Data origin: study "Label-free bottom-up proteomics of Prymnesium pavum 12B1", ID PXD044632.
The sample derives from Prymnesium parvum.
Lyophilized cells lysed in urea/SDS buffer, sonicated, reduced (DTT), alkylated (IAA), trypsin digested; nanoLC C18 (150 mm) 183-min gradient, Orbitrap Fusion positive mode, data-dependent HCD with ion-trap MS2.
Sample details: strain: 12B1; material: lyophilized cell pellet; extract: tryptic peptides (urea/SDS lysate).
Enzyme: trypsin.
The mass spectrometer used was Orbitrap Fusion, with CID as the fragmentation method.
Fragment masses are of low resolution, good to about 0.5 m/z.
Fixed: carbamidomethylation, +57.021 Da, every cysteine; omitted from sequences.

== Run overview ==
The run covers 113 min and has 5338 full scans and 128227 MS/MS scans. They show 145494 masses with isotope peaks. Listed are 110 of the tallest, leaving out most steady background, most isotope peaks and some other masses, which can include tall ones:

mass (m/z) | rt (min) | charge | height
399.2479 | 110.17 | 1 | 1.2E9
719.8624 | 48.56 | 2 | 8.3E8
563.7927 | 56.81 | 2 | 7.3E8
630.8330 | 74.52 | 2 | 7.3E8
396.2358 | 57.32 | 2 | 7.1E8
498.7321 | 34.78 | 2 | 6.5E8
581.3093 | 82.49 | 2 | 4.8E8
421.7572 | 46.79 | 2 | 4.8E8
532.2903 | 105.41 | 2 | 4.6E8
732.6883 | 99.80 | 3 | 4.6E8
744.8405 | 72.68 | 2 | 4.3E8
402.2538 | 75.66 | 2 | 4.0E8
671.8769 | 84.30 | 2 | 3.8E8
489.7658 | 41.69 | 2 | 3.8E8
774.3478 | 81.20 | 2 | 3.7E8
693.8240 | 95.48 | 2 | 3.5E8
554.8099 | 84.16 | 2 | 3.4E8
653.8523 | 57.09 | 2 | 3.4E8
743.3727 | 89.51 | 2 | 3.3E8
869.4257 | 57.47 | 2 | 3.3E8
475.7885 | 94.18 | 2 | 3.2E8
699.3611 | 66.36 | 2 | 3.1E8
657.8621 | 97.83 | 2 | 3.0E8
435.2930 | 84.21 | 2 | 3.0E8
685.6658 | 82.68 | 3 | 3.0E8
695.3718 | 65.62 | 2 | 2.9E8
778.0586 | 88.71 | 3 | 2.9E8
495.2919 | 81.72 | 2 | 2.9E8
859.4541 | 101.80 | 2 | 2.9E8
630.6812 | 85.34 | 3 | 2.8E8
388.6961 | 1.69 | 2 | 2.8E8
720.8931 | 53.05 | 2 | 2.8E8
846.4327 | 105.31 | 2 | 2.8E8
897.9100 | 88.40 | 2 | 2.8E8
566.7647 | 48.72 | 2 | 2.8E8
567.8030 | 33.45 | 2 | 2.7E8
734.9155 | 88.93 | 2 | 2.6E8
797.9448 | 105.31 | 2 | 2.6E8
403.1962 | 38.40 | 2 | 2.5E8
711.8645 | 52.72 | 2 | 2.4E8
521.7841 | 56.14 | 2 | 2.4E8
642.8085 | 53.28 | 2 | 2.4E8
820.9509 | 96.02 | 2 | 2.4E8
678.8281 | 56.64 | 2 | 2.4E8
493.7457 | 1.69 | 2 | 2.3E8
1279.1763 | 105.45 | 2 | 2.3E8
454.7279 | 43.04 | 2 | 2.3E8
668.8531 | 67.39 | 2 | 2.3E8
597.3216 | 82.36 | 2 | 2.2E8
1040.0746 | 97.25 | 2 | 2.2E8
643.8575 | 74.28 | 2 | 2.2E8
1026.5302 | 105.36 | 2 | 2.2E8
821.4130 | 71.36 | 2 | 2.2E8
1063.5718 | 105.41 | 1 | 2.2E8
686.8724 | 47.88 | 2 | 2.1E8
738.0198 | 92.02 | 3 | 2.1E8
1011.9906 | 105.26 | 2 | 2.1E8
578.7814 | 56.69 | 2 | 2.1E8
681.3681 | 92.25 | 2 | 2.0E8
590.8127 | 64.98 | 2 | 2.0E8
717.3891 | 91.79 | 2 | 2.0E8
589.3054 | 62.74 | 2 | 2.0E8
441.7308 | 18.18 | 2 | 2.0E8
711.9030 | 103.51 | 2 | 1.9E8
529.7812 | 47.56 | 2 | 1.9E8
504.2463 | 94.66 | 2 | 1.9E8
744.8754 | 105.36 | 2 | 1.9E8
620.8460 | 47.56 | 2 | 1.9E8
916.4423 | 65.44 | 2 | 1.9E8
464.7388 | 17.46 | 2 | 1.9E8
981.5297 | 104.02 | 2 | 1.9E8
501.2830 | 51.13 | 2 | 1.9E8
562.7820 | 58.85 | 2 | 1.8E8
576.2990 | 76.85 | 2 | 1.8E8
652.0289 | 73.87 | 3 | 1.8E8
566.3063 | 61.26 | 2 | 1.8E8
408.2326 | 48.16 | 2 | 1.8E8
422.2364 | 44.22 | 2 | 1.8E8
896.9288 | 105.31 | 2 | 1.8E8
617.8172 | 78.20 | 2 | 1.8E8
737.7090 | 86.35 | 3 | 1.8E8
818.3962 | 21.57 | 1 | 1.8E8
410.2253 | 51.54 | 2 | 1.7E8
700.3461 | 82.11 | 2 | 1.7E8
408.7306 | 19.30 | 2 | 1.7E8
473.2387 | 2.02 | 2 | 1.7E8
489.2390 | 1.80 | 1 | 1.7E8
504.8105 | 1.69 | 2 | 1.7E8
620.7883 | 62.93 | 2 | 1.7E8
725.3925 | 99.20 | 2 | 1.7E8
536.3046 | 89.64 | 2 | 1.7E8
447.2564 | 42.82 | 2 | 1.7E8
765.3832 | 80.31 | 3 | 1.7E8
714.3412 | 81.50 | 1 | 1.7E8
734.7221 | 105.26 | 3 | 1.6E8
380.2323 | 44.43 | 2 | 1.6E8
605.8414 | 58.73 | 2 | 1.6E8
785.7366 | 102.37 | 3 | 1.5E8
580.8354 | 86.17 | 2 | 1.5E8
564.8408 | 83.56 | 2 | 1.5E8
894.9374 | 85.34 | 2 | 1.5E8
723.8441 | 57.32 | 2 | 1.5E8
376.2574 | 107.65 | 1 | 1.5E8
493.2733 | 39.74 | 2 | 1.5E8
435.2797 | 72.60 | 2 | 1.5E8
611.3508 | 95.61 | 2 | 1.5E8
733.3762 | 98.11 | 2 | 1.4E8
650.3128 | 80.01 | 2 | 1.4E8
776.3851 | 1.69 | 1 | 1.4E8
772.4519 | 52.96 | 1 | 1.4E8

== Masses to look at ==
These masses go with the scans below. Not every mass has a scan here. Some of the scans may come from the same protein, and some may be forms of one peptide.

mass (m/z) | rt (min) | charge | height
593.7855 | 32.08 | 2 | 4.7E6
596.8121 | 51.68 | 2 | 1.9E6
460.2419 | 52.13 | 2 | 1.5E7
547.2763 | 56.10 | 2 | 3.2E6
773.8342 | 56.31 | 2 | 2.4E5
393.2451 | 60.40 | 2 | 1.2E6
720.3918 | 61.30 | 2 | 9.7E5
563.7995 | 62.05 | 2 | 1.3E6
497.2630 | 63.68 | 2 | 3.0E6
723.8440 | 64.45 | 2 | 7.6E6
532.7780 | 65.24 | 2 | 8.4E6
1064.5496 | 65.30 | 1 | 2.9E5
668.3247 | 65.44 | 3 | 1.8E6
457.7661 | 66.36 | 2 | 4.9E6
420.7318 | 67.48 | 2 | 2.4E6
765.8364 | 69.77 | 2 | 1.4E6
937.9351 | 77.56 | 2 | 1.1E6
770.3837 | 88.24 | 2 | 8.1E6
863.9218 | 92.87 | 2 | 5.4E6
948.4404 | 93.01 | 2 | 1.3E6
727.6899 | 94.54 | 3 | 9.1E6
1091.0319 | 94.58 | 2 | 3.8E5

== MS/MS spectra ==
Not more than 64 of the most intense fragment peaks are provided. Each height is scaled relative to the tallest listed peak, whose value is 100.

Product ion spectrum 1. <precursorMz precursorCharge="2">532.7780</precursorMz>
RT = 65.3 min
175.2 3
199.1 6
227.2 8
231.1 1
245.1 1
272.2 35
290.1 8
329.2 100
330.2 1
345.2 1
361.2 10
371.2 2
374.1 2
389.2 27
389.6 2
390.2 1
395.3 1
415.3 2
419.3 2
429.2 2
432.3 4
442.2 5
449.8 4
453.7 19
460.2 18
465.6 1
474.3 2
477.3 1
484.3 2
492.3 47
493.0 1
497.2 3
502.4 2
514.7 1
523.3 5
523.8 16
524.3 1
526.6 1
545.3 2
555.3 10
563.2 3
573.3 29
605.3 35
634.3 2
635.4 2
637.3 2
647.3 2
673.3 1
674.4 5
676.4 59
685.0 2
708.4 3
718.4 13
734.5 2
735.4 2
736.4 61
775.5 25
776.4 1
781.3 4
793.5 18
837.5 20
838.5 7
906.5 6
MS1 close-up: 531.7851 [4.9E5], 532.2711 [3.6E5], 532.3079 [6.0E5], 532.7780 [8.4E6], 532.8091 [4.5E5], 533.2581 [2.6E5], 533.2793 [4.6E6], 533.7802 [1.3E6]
Annotated peaks:
329.2	y3
736.4	b7
676.4	y6
492.3	y4
605.3	y5
272.2	y2
573.3	b6
389.2	b4
775.5	y7
453.7	y8^2+
793.5	b8
460.2	b5
523.8	precursor-H2O^2+
718.4	b7-H2O
361.2	a4
555.3	b6-H2O
290.1	b3
906.5	y8
442.2	b5-H2O
432.3	a5
497.2	y9^2+
708.4	a7
175.2	y1
371.2	b4-H2O
545.3	a6
776.4	y7 iso1
Interpretation: ASMVALYGPR
Certainty: 99%

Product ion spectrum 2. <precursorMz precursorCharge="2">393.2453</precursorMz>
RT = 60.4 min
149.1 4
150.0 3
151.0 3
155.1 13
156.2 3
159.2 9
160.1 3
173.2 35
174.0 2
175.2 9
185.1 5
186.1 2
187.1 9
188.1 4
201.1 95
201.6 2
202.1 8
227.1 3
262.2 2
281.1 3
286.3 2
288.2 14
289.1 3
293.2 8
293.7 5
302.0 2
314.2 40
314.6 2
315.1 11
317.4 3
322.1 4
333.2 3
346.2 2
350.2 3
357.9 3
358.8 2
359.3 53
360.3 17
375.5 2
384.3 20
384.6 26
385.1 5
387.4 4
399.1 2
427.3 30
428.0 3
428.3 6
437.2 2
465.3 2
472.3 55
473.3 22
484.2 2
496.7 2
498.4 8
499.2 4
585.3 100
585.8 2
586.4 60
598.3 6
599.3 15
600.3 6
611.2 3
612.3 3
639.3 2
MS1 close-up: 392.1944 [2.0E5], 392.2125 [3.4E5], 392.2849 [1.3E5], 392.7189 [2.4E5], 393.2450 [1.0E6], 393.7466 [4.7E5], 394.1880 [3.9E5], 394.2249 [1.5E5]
Annotated peaks:
585.3	y5
201.1	b2
472.3	y4
359.3	y3
314.2	b3
173.2	a2
427.3	b4
473.3	y4 iso1
384.3	precursor-H2O^2+
360.3	y3 iso1
288.2	y2
175.2	y1
498.4	b5
293.2	y5^2+
Interpretation: AELIALR
Certainty: 60%
Next best: AELLAIR (prob. 20%); AELLALR (prob. 5%)

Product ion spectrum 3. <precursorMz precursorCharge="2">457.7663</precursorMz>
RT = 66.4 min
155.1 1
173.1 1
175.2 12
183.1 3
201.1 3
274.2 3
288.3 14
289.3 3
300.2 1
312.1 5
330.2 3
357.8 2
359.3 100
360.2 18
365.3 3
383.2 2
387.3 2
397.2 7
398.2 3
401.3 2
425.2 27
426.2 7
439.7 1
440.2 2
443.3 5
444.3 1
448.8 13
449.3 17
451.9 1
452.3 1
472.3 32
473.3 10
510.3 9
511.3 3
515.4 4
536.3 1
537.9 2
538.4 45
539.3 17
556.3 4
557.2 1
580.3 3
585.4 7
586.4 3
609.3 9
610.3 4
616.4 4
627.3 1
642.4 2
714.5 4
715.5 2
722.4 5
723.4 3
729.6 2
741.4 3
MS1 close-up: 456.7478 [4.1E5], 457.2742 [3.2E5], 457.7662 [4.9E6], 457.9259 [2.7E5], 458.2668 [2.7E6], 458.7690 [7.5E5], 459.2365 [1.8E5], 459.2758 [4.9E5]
Annotated peaks:
359.3	y3
538.4	b5-H2O
472.3	y4
425.2	b4-H2O
360.2	y3 iso1
539.3	b5-H2O iso1
288.3	y2
448.8	precursor-H2O^2+
175.2	y1
473.3	y4 iso1
609.3	b6-H2O
585.4	y5
426.2	b4-H2O iso1
722.4	b7-H2O
312.1	b3-H2O
443.3	b4
714.5	y6
556.3	b5
610.3	b6-H2O iso1
586.4	y5 iso1
201.1	b2
183.1	b2-H2O
330.2	b3
715.5	y6 iso1
627.3	b6
557.2	b5 iso1
444.3	b4 iso1
Interpretation: EAELIALR
Certainty: 99%

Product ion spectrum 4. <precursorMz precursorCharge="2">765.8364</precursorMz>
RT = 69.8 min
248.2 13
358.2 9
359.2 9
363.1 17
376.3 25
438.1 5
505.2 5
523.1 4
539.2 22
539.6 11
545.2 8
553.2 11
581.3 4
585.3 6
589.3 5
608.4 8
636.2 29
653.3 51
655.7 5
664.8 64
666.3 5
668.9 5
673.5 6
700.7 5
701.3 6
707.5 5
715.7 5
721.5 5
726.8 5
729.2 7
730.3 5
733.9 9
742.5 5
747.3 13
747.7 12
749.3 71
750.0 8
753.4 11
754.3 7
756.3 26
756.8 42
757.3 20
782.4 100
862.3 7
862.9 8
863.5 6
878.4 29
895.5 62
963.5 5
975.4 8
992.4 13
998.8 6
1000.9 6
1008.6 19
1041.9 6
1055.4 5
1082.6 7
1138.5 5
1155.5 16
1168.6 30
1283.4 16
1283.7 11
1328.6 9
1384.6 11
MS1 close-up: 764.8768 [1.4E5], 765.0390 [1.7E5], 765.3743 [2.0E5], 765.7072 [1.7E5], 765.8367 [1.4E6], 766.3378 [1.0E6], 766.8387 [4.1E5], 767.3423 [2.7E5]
Annotated peaks:
782.4	y6
749.3	b6
664.8	y10^2+
895.5	y7
653.3	y5
756.8	precursor-H2O^2+
1168.6	y9
636.2	b5
878.4	b7
376.3	y3
539.2	y4
1008.6	y8
363.1	b3
1155.5	b9
992.4	b8
248.2	y2
1384.6	b11
1328.6	y10
358.2	y3-H2O
608.4	a5
975.4	b8-NH3
1138.5	b9-NH3
505.2	b4-H2O
523.1	b4
Interpretation: AMCCLIENYQTK
Certainty: 99%

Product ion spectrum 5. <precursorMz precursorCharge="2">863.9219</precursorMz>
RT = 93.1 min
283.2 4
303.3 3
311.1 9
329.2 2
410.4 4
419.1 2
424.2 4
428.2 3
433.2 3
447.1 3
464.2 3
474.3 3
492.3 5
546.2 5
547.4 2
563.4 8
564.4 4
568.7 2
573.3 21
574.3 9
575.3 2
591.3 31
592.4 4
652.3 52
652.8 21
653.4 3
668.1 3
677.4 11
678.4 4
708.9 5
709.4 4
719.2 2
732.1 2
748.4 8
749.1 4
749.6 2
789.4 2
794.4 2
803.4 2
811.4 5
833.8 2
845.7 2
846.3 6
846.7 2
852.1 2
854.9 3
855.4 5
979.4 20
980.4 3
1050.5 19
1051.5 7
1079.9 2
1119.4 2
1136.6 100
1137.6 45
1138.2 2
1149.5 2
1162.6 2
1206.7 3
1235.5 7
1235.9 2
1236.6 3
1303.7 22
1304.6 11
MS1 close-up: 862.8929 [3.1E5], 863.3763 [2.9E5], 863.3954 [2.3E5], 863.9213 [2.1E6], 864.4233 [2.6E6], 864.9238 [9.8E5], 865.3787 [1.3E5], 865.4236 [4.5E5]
Annotated peaks:
1136.6	y9
1137.6	y9 iso1
591.3	b6
573.3	b6-H2O
574.3	b6-H2O iso1
563.4	a6
1235.5	y10
492.3	b5
811.4	y6
592.4	b6 iso1
474.3	b5-H2O
464.2	a5
794.4	y6-NH3
803.4	b8
Interpretation: YTGGLVPDICQQFTK
Certainty: 90%

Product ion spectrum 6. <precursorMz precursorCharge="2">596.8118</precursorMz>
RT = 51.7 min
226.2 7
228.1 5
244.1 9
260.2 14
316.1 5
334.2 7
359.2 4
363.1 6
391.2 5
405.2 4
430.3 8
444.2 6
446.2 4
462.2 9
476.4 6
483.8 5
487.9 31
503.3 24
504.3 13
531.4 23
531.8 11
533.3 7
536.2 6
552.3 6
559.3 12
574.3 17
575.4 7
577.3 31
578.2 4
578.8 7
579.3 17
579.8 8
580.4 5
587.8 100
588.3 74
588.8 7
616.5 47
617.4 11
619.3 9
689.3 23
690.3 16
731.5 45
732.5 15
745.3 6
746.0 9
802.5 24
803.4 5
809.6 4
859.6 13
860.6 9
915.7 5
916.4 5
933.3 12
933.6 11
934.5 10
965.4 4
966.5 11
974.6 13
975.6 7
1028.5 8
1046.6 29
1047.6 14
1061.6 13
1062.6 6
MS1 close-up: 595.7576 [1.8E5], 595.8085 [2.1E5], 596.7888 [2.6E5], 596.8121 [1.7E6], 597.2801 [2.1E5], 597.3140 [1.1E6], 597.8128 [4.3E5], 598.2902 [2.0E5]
Annotated peaks:
587.8	precursor-H2O^2+
616.5	y6
731.5	y7
577.3	b5
487.9	y9^2+
1046.6	b10
503.3	y5
531.4	y10^2+
732.5	y7 iso1
1047.6	b10 iso1
260.2	y2
859.6	y8
974.6	y9
1061.6	y10
559.3	b5-H2O
933.3	b9
617.4	y6 iso1
860.6	y8 iso1
462.2	b4
430.3	y8^2+
1028.5	b10-H2O
975.6	y9 iso1
334.2	b3
444.2	b4-H2O
1062.6	y10 iso1
316.1	b3-H2O
916.4	b9-NH3
578.2	b5 iso1
446.2	y4
359.2	y3
Interpretation: MSDKDLGSVIK
Certainty: 99%

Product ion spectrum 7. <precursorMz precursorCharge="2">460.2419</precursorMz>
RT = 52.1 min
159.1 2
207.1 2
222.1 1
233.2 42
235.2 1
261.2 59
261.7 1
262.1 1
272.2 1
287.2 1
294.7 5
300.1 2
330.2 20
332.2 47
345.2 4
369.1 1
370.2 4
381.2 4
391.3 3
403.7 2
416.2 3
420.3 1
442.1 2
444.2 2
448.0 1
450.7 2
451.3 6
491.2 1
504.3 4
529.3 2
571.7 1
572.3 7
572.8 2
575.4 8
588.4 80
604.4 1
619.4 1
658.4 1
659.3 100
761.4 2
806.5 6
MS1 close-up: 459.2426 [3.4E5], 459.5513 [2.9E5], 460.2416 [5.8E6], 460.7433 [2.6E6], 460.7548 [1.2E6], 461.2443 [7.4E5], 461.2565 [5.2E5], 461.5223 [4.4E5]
Annotated peaks:
659.3	y6
588.4	y5
261.2	b2
332.2	b3
233.2	a2
330.2	y6^2+
451.3	precursor-H2O^2+
806.5	y7
294.7	y5^2+
403.7	y7^2+
Interpretation: IFAPANMR
Certainty: 99%

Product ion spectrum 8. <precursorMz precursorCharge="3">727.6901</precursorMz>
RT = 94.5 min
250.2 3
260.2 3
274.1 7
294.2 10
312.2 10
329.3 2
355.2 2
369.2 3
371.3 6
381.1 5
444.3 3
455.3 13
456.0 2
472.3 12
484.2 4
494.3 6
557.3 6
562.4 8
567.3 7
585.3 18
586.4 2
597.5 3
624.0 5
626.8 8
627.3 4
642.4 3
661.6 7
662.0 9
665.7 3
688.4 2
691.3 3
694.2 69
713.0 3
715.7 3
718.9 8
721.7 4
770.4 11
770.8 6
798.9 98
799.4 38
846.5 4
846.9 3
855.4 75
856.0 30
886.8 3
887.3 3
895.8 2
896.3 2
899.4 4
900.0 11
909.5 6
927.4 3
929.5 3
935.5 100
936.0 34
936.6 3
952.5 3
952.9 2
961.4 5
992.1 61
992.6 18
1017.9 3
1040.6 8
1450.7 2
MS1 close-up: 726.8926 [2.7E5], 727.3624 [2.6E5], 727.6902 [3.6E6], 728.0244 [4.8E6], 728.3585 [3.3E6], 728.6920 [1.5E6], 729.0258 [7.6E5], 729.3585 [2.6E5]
Annotated peaks:
935.5	y16^2+
798.9	y14^2+
855.4	y15^2+
694.2	y18^3+
992.1	y17^2+
585.3	b5
455.3	y7^2+ or y11-H2O^3+
472.3	b4
770.4	y13^2+
294.2	b3-H2O
312.2	b3
662.0	y17^3+
562.4	y9^2+
626.8	y10^2+
567.3	b5-H2O
909.5	y7
961.4	b17^2+
1017.9	b18^2+
642.4	b6
691.3	y11^2+
929.5	b9
260.2	y2
586.4	b5 iso1
Interpretation: TPLCIGSAEEVDRFNTMLK
Certainty: 99%

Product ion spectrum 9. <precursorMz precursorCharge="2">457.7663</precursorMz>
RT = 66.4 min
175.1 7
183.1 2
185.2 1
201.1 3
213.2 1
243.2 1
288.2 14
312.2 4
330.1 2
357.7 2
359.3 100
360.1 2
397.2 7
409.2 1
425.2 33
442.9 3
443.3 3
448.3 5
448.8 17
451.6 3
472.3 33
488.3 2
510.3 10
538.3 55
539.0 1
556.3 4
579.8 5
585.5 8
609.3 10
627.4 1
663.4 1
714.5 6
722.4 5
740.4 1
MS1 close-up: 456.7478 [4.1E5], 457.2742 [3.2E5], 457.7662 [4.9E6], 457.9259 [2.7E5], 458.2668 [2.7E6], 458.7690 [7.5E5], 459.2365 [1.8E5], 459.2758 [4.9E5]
Same precursor as scan 3 and at about the same time. Shared peaks include scan 3's b4, b5, y1, y2, y3, y4, y5 and y6.
Annotated peaks:
359.3	y3
538.3	b5-H2O
472.3	y4
425.2	b4-H2O
448.8	precursor-H2O^2+
288.2	y2
609.3	b6-H2O
585.5	y5
175.1	y1
714.5	y6
722.4	b7-H2O
312.2	b3-H2O
556.3	b5
443.3	b4
201.1	b2
360.1	y3 iso1
740.4	b7
Interpretation: EAELIALR
Certainty: 99%

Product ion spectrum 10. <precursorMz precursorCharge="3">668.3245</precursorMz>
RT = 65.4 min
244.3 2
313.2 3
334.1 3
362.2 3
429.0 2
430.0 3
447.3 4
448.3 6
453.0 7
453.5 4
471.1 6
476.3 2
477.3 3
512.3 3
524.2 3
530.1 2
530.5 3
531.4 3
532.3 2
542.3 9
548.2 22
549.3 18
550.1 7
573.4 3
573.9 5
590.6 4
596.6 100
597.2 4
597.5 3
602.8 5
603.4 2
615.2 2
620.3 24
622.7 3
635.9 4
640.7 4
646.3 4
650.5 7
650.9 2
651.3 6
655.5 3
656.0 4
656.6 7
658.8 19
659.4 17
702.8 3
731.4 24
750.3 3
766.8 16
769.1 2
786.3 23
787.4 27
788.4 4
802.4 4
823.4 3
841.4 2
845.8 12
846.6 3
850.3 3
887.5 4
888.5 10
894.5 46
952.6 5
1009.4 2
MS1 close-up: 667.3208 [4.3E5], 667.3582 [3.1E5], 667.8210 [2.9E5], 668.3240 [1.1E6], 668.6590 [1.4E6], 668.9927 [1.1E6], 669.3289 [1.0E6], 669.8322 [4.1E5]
Annotated peaks:
596.6	y18^3+
894.5	y18^2+
731.4	y14^2+
620.3	y19^3+
658.8	y12-NH3^2+ or y12-H2O^2+
766.8	y15^2+
845.8	y17^2+
542.3	b7
471.1	b6
602.8	y11^2+
802.4	y16^2+
524.2	b7-H2O
702.8	y13^2+
313.2	b4
Interpretation: GSAPSAAGAEPAFDEAADLKK
Certainty: 90%

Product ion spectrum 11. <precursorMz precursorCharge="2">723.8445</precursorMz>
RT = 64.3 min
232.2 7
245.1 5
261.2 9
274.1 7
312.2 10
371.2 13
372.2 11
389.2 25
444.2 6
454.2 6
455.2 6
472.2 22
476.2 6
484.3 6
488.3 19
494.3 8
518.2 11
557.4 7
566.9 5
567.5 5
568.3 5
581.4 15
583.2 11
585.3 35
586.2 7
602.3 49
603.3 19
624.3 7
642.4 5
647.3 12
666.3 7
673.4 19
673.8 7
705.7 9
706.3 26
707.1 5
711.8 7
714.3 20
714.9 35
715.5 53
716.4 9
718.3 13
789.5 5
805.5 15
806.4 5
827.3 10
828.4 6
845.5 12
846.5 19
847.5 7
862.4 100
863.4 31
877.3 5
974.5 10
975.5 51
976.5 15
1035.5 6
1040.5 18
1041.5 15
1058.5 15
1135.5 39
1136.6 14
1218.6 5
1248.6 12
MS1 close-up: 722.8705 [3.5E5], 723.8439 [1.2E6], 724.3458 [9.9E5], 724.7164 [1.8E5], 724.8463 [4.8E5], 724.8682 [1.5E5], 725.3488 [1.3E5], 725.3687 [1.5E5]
Against scan 8, the neutral mass is about 734.37 Da lighter. Shared peaks include that scan's b3, b4, b5 and b6. Shifted by that mass, divided by the ion's charge: scan 8's y15^2+ to 488.3 (y9^2+ here).
Annotated peaks:
862.4	y8
975.5	y9
1135.5	y10
585.3	b5
714.9	precursor-H2O^2+
863.4	y8 iso1
389.2	y3
472.2	b4
488.3	y9^2+
673.4	y12^2+
1040.5	b10-H2O
976.5	y9 iso1
1058.5	b10
1041.5	b10-H2O iso1
805.5	y7
1136.6	y10 iso1
718.3	y6
371.2	y3-H2O
1248.6	y11
647.3	y5
518.2	y4
312.2	b3
624.3	b6-H2O
557.4	a5
586.2	b5 iso1
455.2	b4-NH3
444.2	a4
454.2	b4-H2O
642.4	b6
806.4	y7 iso1
567.5	b5-H2O
Interpretation: TPLCIGSAEEVDR
Certainty: 99%

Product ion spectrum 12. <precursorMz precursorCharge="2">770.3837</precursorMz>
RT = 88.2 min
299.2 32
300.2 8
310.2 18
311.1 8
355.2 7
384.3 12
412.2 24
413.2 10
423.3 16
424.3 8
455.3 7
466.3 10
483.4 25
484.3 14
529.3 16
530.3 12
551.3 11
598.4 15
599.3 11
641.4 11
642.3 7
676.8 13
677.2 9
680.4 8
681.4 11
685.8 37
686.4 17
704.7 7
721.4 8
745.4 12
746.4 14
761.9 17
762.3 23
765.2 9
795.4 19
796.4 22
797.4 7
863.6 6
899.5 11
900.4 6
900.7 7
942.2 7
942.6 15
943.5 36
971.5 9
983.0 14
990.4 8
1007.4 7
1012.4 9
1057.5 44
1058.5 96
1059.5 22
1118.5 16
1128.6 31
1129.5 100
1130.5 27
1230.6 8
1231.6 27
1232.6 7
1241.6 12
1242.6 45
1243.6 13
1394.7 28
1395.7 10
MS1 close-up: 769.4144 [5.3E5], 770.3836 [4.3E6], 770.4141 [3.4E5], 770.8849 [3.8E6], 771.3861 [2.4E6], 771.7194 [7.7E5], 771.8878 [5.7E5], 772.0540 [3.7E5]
Annotated peaks:
1057.5	y8
685.8	y11^2+
299.2	b3
1128.6	y9
483.4	b5
412.2	b4
795.4	y6
310.2	y2
423.3	y3
529.3	y8^2+
942.6	y7
598.4	b6
384.3	a4
1241.6	y10
745.4	b7
551.3	y4
466.3	b5-NH3
971.5	b9-H2O
1230.6	b11
680.4	y5
455.3	a5
Interpretation: VAQLADFDEQLYK
Certainty: 99%

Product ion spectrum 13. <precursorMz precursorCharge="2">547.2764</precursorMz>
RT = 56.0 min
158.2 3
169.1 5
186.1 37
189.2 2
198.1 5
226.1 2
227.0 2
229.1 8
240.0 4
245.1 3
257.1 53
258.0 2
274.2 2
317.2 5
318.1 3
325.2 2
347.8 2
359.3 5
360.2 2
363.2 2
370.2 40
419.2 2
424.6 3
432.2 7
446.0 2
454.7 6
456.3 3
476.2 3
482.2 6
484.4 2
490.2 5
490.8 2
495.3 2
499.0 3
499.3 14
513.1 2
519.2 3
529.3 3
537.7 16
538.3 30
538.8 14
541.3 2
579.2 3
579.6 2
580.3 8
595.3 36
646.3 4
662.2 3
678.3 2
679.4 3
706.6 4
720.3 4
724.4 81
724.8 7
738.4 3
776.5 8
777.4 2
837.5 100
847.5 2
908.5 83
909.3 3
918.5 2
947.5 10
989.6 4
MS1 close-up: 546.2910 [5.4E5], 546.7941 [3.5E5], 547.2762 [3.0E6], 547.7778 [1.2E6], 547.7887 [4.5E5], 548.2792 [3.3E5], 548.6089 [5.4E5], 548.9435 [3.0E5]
Annotated peaks:
837.5	y7
908.5	y8
724.4	y6
257.1	b3
370.2	b4
186.1	b2
595.3	y5
538.3	precursor-H2O^2+
499.3	b5
947.5	b9
229.1	a3
432.2	y4
482.2	b5-NH3
454.7	y8^2+
169.1	b2-NH3
317.2	y3
240.0	b3-NH3
909.3	y8 iso1
158.2	a2
777.4	b7
419.2	y7^2+
Interpretation: NAALEYDGIK
Certainty: 99%

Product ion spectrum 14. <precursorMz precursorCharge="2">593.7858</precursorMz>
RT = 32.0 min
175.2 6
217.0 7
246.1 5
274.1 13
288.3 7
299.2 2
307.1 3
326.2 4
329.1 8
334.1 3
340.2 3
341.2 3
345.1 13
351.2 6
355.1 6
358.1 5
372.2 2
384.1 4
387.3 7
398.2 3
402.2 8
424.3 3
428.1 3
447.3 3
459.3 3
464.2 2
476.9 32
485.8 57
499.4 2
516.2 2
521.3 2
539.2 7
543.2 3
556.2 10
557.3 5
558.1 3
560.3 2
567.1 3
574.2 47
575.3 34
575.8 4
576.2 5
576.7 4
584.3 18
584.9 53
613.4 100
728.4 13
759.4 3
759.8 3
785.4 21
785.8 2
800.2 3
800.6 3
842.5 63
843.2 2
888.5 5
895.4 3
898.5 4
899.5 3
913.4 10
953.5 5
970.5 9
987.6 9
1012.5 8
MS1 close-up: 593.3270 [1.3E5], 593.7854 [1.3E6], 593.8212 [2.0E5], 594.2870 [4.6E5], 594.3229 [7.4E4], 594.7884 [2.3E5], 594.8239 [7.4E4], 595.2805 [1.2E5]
Annotated peaks:
613.4	y5
842.5	y8
485.8	y9^2+
584.9	precursor-H2O^2+
574.2	b6
476.9	y9-H2O^2+
785.4	y7
274.1	y2
728.4	y6
345.1	b3
556.2	b6-H2O
913.4	b9
970.5	y9
402.2	b4
1012.5	b10
217.0	b2
387.3	y3
175.2	y1
953.5	y9-NH3
384.1	b4-H2O
800.2	b8
895.4	b9-H2O
459.3	b5
499.4	y4-NH3
Interpretation: TDQGGDPEIVR
Certainty: 99%

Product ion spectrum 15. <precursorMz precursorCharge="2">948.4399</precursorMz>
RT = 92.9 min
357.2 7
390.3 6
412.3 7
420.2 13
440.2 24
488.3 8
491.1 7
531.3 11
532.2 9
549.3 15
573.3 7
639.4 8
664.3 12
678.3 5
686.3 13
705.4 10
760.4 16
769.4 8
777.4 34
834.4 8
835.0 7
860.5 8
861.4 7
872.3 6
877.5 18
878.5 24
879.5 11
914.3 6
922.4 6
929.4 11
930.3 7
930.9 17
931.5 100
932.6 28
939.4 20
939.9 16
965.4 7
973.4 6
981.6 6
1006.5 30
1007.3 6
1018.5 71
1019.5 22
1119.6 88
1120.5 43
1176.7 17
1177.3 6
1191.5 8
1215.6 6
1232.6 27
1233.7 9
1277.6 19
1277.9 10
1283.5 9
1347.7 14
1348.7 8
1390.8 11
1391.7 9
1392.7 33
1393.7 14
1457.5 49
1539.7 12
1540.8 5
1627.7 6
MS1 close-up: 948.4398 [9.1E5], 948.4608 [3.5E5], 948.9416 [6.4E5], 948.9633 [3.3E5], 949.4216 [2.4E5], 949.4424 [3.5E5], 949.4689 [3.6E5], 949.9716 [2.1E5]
Annotated peaks:
931.5	y8
1119.6	y10
1018.5	y9
1120.5	y10 iso1
777.4	b6
1392.7	y12
932.6	y8 iso1
1232.6	y11
878.5	b7
1019.5	y9 iso1
939.4	precursor-H2O^2+
760.4	b6-NH3
549.3	y4
1347.7	b12
1393.7	y12 iso1
420.2	y3
664.3	b5
1539.7	y13
531.3	y4-H2O
879.5	b7 iso1
705.4	y6
1233.7	y11 iso1
1191.5	b10
834.4	y7
1348.7	b12 iso1
860.5	b7-H2O
965.4	b8
357.2	b3
1215.6	y11-NH3
1540.8	y13 iso1
Interpretation: VEQFCITSPEGVESWK
Certainty: 99%

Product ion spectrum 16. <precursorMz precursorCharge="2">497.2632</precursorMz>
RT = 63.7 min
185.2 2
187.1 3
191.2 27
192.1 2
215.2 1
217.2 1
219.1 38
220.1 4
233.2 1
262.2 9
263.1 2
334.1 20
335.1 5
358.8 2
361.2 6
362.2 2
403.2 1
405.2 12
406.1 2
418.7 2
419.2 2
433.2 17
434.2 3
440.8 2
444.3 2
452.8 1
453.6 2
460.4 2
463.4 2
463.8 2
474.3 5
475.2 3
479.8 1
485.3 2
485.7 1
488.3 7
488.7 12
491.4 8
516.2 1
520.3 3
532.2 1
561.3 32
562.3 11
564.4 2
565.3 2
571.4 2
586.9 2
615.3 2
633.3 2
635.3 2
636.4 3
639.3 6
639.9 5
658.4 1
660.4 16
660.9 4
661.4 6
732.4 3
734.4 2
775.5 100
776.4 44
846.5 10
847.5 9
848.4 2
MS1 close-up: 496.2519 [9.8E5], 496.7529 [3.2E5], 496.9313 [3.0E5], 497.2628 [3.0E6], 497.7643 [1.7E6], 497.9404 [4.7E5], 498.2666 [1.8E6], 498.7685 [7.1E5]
Annotated peaks:
775.5	y7
776.4	y7 iso1
219.1	b2
561.3	y5
191.2	a2
334.1	b3
433.2	b4
660.4	y6
405.2	a4
562.3	y5 iso1
846.5	y8
847.5	b8
262.2	y2
488.3	precursor-H2O^2+
361.2	y3
474.3	y4
434.2	b4 iso1
520.3	b5
732.4	b7
615.3	b6-H2O
848.4	b8 iso1
362.2	y3 iso1
Interpretation: FADVSLVDK
Certainty: 99%

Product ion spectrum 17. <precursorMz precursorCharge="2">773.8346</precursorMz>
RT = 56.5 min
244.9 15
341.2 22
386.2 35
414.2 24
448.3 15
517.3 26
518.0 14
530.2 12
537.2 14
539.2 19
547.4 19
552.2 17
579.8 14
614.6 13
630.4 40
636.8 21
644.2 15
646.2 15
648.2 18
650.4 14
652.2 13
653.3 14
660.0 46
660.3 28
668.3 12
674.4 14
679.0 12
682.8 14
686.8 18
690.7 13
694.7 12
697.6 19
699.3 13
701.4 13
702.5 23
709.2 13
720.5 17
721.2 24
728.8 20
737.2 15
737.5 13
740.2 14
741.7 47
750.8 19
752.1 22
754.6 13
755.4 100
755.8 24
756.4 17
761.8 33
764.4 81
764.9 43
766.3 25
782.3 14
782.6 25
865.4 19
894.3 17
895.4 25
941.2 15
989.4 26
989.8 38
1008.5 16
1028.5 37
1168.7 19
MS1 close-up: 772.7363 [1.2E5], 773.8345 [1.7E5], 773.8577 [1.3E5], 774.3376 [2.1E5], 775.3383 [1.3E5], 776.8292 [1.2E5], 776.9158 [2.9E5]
Relative to scan 4, the neutral mass is about 16.00 Da heavier. The peaks in common include scan 4's y5, y6, y7 and y8. Moved by the same mass: scan 4's b5 to 652.2, b7 to 894.3.
Annotated peaks:
764.4	precursor-H2O^2+
895.4	y7
539.2	y4 or b4
894.3	b7
1008.5	y8
448.3	y7^2+
653.3	y5
782.3	y6
652.2	b5
Interpretation: AM[Oxidation]CCLIENYQTK
Certainty: 99%

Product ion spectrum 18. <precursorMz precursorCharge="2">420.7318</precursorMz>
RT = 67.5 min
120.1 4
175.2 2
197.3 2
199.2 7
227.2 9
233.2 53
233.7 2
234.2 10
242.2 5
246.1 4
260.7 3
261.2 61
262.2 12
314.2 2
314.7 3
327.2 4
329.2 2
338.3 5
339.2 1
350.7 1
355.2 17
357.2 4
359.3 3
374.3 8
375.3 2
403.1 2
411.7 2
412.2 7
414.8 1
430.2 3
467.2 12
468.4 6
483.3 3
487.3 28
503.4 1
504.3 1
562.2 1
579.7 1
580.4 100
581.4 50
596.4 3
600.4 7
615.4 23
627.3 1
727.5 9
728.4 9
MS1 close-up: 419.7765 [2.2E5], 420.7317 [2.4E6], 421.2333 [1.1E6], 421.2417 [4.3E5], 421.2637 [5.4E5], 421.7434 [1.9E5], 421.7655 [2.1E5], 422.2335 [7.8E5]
Annotated peaks: -
Interpretation: unidentified

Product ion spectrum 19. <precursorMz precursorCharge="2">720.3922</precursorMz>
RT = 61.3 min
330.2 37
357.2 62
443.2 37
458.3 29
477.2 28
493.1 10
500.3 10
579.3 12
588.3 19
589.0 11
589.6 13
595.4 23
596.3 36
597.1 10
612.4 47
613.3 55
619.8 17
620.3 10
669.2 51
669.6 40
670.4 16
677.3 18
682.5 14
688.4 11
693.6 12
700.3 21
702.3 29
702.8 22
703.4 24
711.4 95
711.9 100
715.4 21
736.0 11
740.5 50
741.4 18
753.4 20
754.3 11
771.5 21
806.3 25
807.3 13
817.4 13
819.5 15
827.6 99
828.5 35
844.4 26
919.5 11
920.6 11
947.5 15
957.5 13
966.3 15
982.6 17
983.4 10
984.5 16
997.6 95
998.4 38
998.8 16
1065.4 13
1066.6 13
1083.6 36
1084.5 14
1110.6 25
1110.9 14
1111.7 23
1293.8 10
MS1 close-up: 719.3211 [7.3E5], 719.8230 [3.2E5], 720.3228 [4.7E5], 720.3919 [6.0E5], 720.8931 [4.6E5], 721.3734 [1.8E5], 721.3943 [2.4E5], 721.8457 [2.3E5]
Annotated peaks:
827.6	y9
997.6	y11
711.4	precursor-H2O^2+
357.2	y3
613.3	b6
669.2	y7
740.5	y8
612.4	y6
998.4	y11 iso1
330.2	b3
443.2	b4
596.3	b6-NH3
1083.6	b12
458.3	y4
1110.6	y12
595.4	y6-NH3 or b6-H2O
771.5	b8
700.3	b7
753.4	b8-H2O
741.4	y8 iso1
982.6	b11
1084.5	b12 iso1
1066.6	b12-NH3
754.3	b8-H2O iso1
1293.8	b14
500.3	b5
Interpretation: NSQIGLSAGPGTPIK
Certainty: 99%

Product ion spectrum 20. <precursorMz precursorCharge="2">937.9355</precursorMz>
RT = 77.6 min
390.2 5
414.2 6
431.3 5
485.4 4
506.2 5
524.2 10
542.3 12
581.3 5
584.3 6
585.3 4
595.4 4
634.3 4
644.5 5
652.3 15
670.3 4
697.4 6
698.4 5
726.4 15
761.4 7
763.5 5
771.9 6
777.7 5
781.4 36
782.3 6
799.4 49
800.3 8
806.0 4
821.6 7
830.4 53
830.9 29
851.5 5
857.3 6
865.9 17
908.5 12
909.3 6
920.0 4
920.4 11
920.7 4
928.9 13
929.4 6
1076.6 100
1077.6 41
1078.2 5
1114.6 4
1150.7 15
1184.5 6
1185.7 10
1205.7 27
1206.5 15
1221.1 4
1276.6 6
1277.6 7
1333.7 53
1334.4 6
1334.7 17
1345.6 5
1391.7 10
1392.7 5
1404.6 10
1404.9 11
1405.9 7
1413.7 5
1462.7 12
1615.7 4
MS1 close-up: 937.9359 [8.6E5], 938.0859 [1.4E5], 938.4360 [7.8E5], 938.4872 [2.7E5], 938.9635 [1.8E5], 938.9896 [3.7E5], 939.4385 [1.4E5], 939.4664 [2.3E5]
Annotated peaks:
1076.6	y10
1333.7	y13
830.4	y17^2+
799.4	b10
1077.6	y10 iso1
781.4	b10-H2O
1205.7	y11
865.9	y18^2+
652.3	b9-H2O
928.9	precursor-H2O^2+
542.3	b7
908.5	y8
524.2	b7-H2O
1404.6	y14
800.3	b10 iso1
761.4	y7
782.3	b10-H2O iso1
1276.6	y12
909.3	y8 iso1
581.3	b8-H2O
1615.7	b18
670.3	b9
1114.6	b13
Interpretation: GSAPSAAGAEPAFDEAADLK
Certainty: 99%

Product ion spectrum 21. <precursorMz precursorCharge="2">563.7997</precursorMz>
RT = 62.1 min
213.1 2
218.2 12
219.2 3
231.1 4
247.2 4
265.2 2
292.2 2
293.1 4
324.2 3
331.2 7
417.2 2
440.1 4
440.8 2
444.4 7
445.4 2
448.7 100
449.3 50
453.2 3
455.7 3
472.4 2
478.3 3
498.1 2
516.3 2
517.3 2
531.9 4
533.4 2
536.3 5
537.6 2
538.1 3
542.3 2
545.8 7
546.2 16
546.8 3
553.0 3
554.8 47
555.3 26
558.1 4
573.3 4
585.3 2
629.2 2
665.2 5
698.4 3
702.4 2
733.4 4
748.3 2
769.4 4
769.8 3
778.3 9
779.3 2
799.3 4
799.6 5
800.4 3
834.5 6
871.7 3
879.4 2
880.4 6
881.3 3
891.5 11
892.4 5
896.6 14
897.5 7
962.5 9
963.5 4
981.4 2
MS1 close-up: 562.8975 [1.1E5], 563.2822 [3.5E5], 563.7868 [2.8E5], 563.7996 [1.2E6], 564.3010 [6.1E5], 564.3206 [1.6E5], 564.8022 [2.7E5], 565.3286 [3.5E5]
Annotated peaks:
448.7	y8^2+
554.8	precursor-H2O^2+
896.6	y8
218.2	y2
891.5	b8-H2O
778.3	b7-H2O
962.5	b9-H2O
444.4	y4
897.5	y8 iso1
892.4	b8-H2O iso1
536.3	b5-H2O
665.2	b6-H2O
963.5	b9-H2O iso1
231.1	b2
573.3	y5
213.1	b2-H2O
779.3	b7-H2O iso1
445.4	y4 iso1
702.4	y6
Interpretation: ETPPEELLAK
Certainty: 99%

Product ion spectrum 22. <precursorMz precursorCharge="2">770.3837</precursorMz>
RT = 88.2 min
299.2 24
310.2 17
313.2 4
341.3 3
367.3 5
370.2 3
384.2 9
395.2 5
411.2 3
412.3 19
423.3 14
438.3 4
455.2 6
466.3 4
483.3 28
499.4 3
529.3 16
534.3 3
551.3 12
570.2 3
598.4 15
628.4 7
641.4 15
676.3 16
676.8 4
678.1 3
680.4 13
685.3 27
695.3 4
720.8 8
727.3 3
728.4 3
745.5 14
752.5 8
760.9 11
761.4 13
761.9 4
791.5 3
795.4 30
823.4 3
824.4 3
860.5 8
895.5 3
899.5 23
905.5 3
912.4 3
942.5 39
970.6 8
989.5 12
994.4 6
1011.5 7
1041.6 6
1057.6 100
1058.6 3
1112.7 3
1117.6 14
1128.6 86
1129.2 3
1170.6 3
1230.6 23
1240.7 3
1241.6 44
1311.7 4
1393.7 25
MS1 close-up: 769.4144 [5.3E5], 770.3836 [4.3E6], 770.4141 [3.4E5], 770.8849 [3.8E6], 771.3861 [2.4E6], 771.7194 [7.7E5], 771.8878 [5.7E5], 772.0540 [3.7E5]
The same precursor as scan 12 and at about the same time. Shared peaks include scan 12's y5, y6, y7, y8, y8^2+, y9, y10 and y11^2+.
Annotated peaks:
1057.6	y8
1128.6	y9
1241.6	y10
942.5	y7
795.4	y6
483.3	b5
685.3	y11^2+
1393.7	b12
299.2	b3
1230.6	b11
412.3	b4
310.2	y2
529.3	y8^2+
676.3	y11-H2O^2+
598.4	b6
423.3	y3
1117.6	b10
745.5	b7
761.4	precursor-H2O^2+
680.4	y5
551.3	y4
989.5	b9
384.2	a4
860.5	b8
720.8	y12^2+
455.2	a5
395.2	b4-NH3
466.3	b5-NH3
534.3	y4-NH3
728.4	b7-NH3
1058.6	y8 iso1
727.3	b7-H2O
Interpretation: VAQLADFDEQLYK
Certainty: 99%

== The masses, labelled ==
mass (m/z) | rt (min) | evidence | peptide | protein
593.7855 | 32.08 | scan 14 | TDQGGDPEIVR | serine--tRNA ligase (A0AB34J7L4)
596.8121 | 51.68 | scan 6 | MSDKDLGSVIK | SBP
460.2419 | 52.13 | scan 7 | IFAPANMR | SBP
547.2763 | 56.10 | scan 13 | NAALEYDGIK | Tr-type G domain-containing protein (A0AB34J1P2)
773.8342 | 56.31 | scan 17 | AM[Oxidation]CCLIENYQTK | serine--tRNA ligase (A0AB34J7L4)
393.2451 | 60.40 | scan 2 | AELIALR (I or L uncertain) | serine--tRNA ligase (A0AB34J7L4)
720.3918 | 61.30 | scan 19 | NSQIGLSAGPGTPIK | Tr-type G domain-containing protein (A0AB34J1P2)
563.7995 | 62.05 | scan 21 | ETPPEELLAK | serine--tRNA ligase (A0AB34J7L4)
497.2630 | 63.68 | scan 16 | FADVSLVDK | serine--tRNA ligase (A0AB34J7L4)
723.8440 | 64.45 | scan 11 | TPLCIGSAEEVDR | SBP
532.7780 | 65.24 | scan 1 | ASMVALYGPR | SBP
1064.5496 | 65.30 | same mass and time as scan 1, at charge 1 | ASMVALYGPR | SBP
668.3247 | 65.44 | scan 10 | GSAPSAAGAEPAFDEAADLKK | serine--tRNA ligase (A0AB34J7L4)
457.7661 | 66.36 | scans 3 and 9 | EAELIALR | serine--tRNA ligase (A0AB34J7L4)
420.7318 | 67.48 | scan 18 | unassigned | -
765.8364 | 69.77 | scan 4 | AMCCLIENYQTK | serine--tRNA ligase (A0AB34J7L4)
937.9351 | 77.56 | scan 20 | GSAPSAAGAEPAFDEAADLK | serine--tRNA ligase (A0AB34J7L4)
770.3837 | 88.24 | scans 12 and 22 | VAQLADFDEQLYK | serine--tRNA ligase (A0AB34J7L4)
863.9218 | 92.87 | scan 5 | YTGGLVPDICQQFTK | SBP
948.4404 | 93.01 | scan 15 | VEQFCITSPEGVESWK | serine--tRNA ligase (A0AB34J7L4)
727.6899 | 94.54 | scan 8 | TPLCIGSAEEVDRFNTMLK | SBP
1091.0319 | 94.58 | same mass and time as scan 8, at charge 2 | TPLCIGSAEEVDRFNTMLK | SBP

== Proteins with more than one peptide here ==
- Scans 1, 5, 6, 7, 8 and 11: 6 peptides of fructose-bisphosphatase (SBP, A3QSR9). These scans cover residues 65-75, 190-199, 238-245, 269-283 and 341-359 of its 361 residues.
- Scans 2, 3, 4, 9, 10, 12, 14, 15, 16, 17, 20, 21 and 22: 10 peptides of serine--tRNA ligase (AB1Y20_003717, A0AB34J7L4). These scans cover residues 9-19, 26-34, 71-80, 95-102, 211-223, 289-304, 401-412 and 510-530 of its 593 residues.
- Scans 13 and 19: 2 peptides of Tr-type G domain-containing protein (AB1Y20_006894, A0AB34J1P2). These scans cover residues 106-115 and 279-293 of its 645 residues.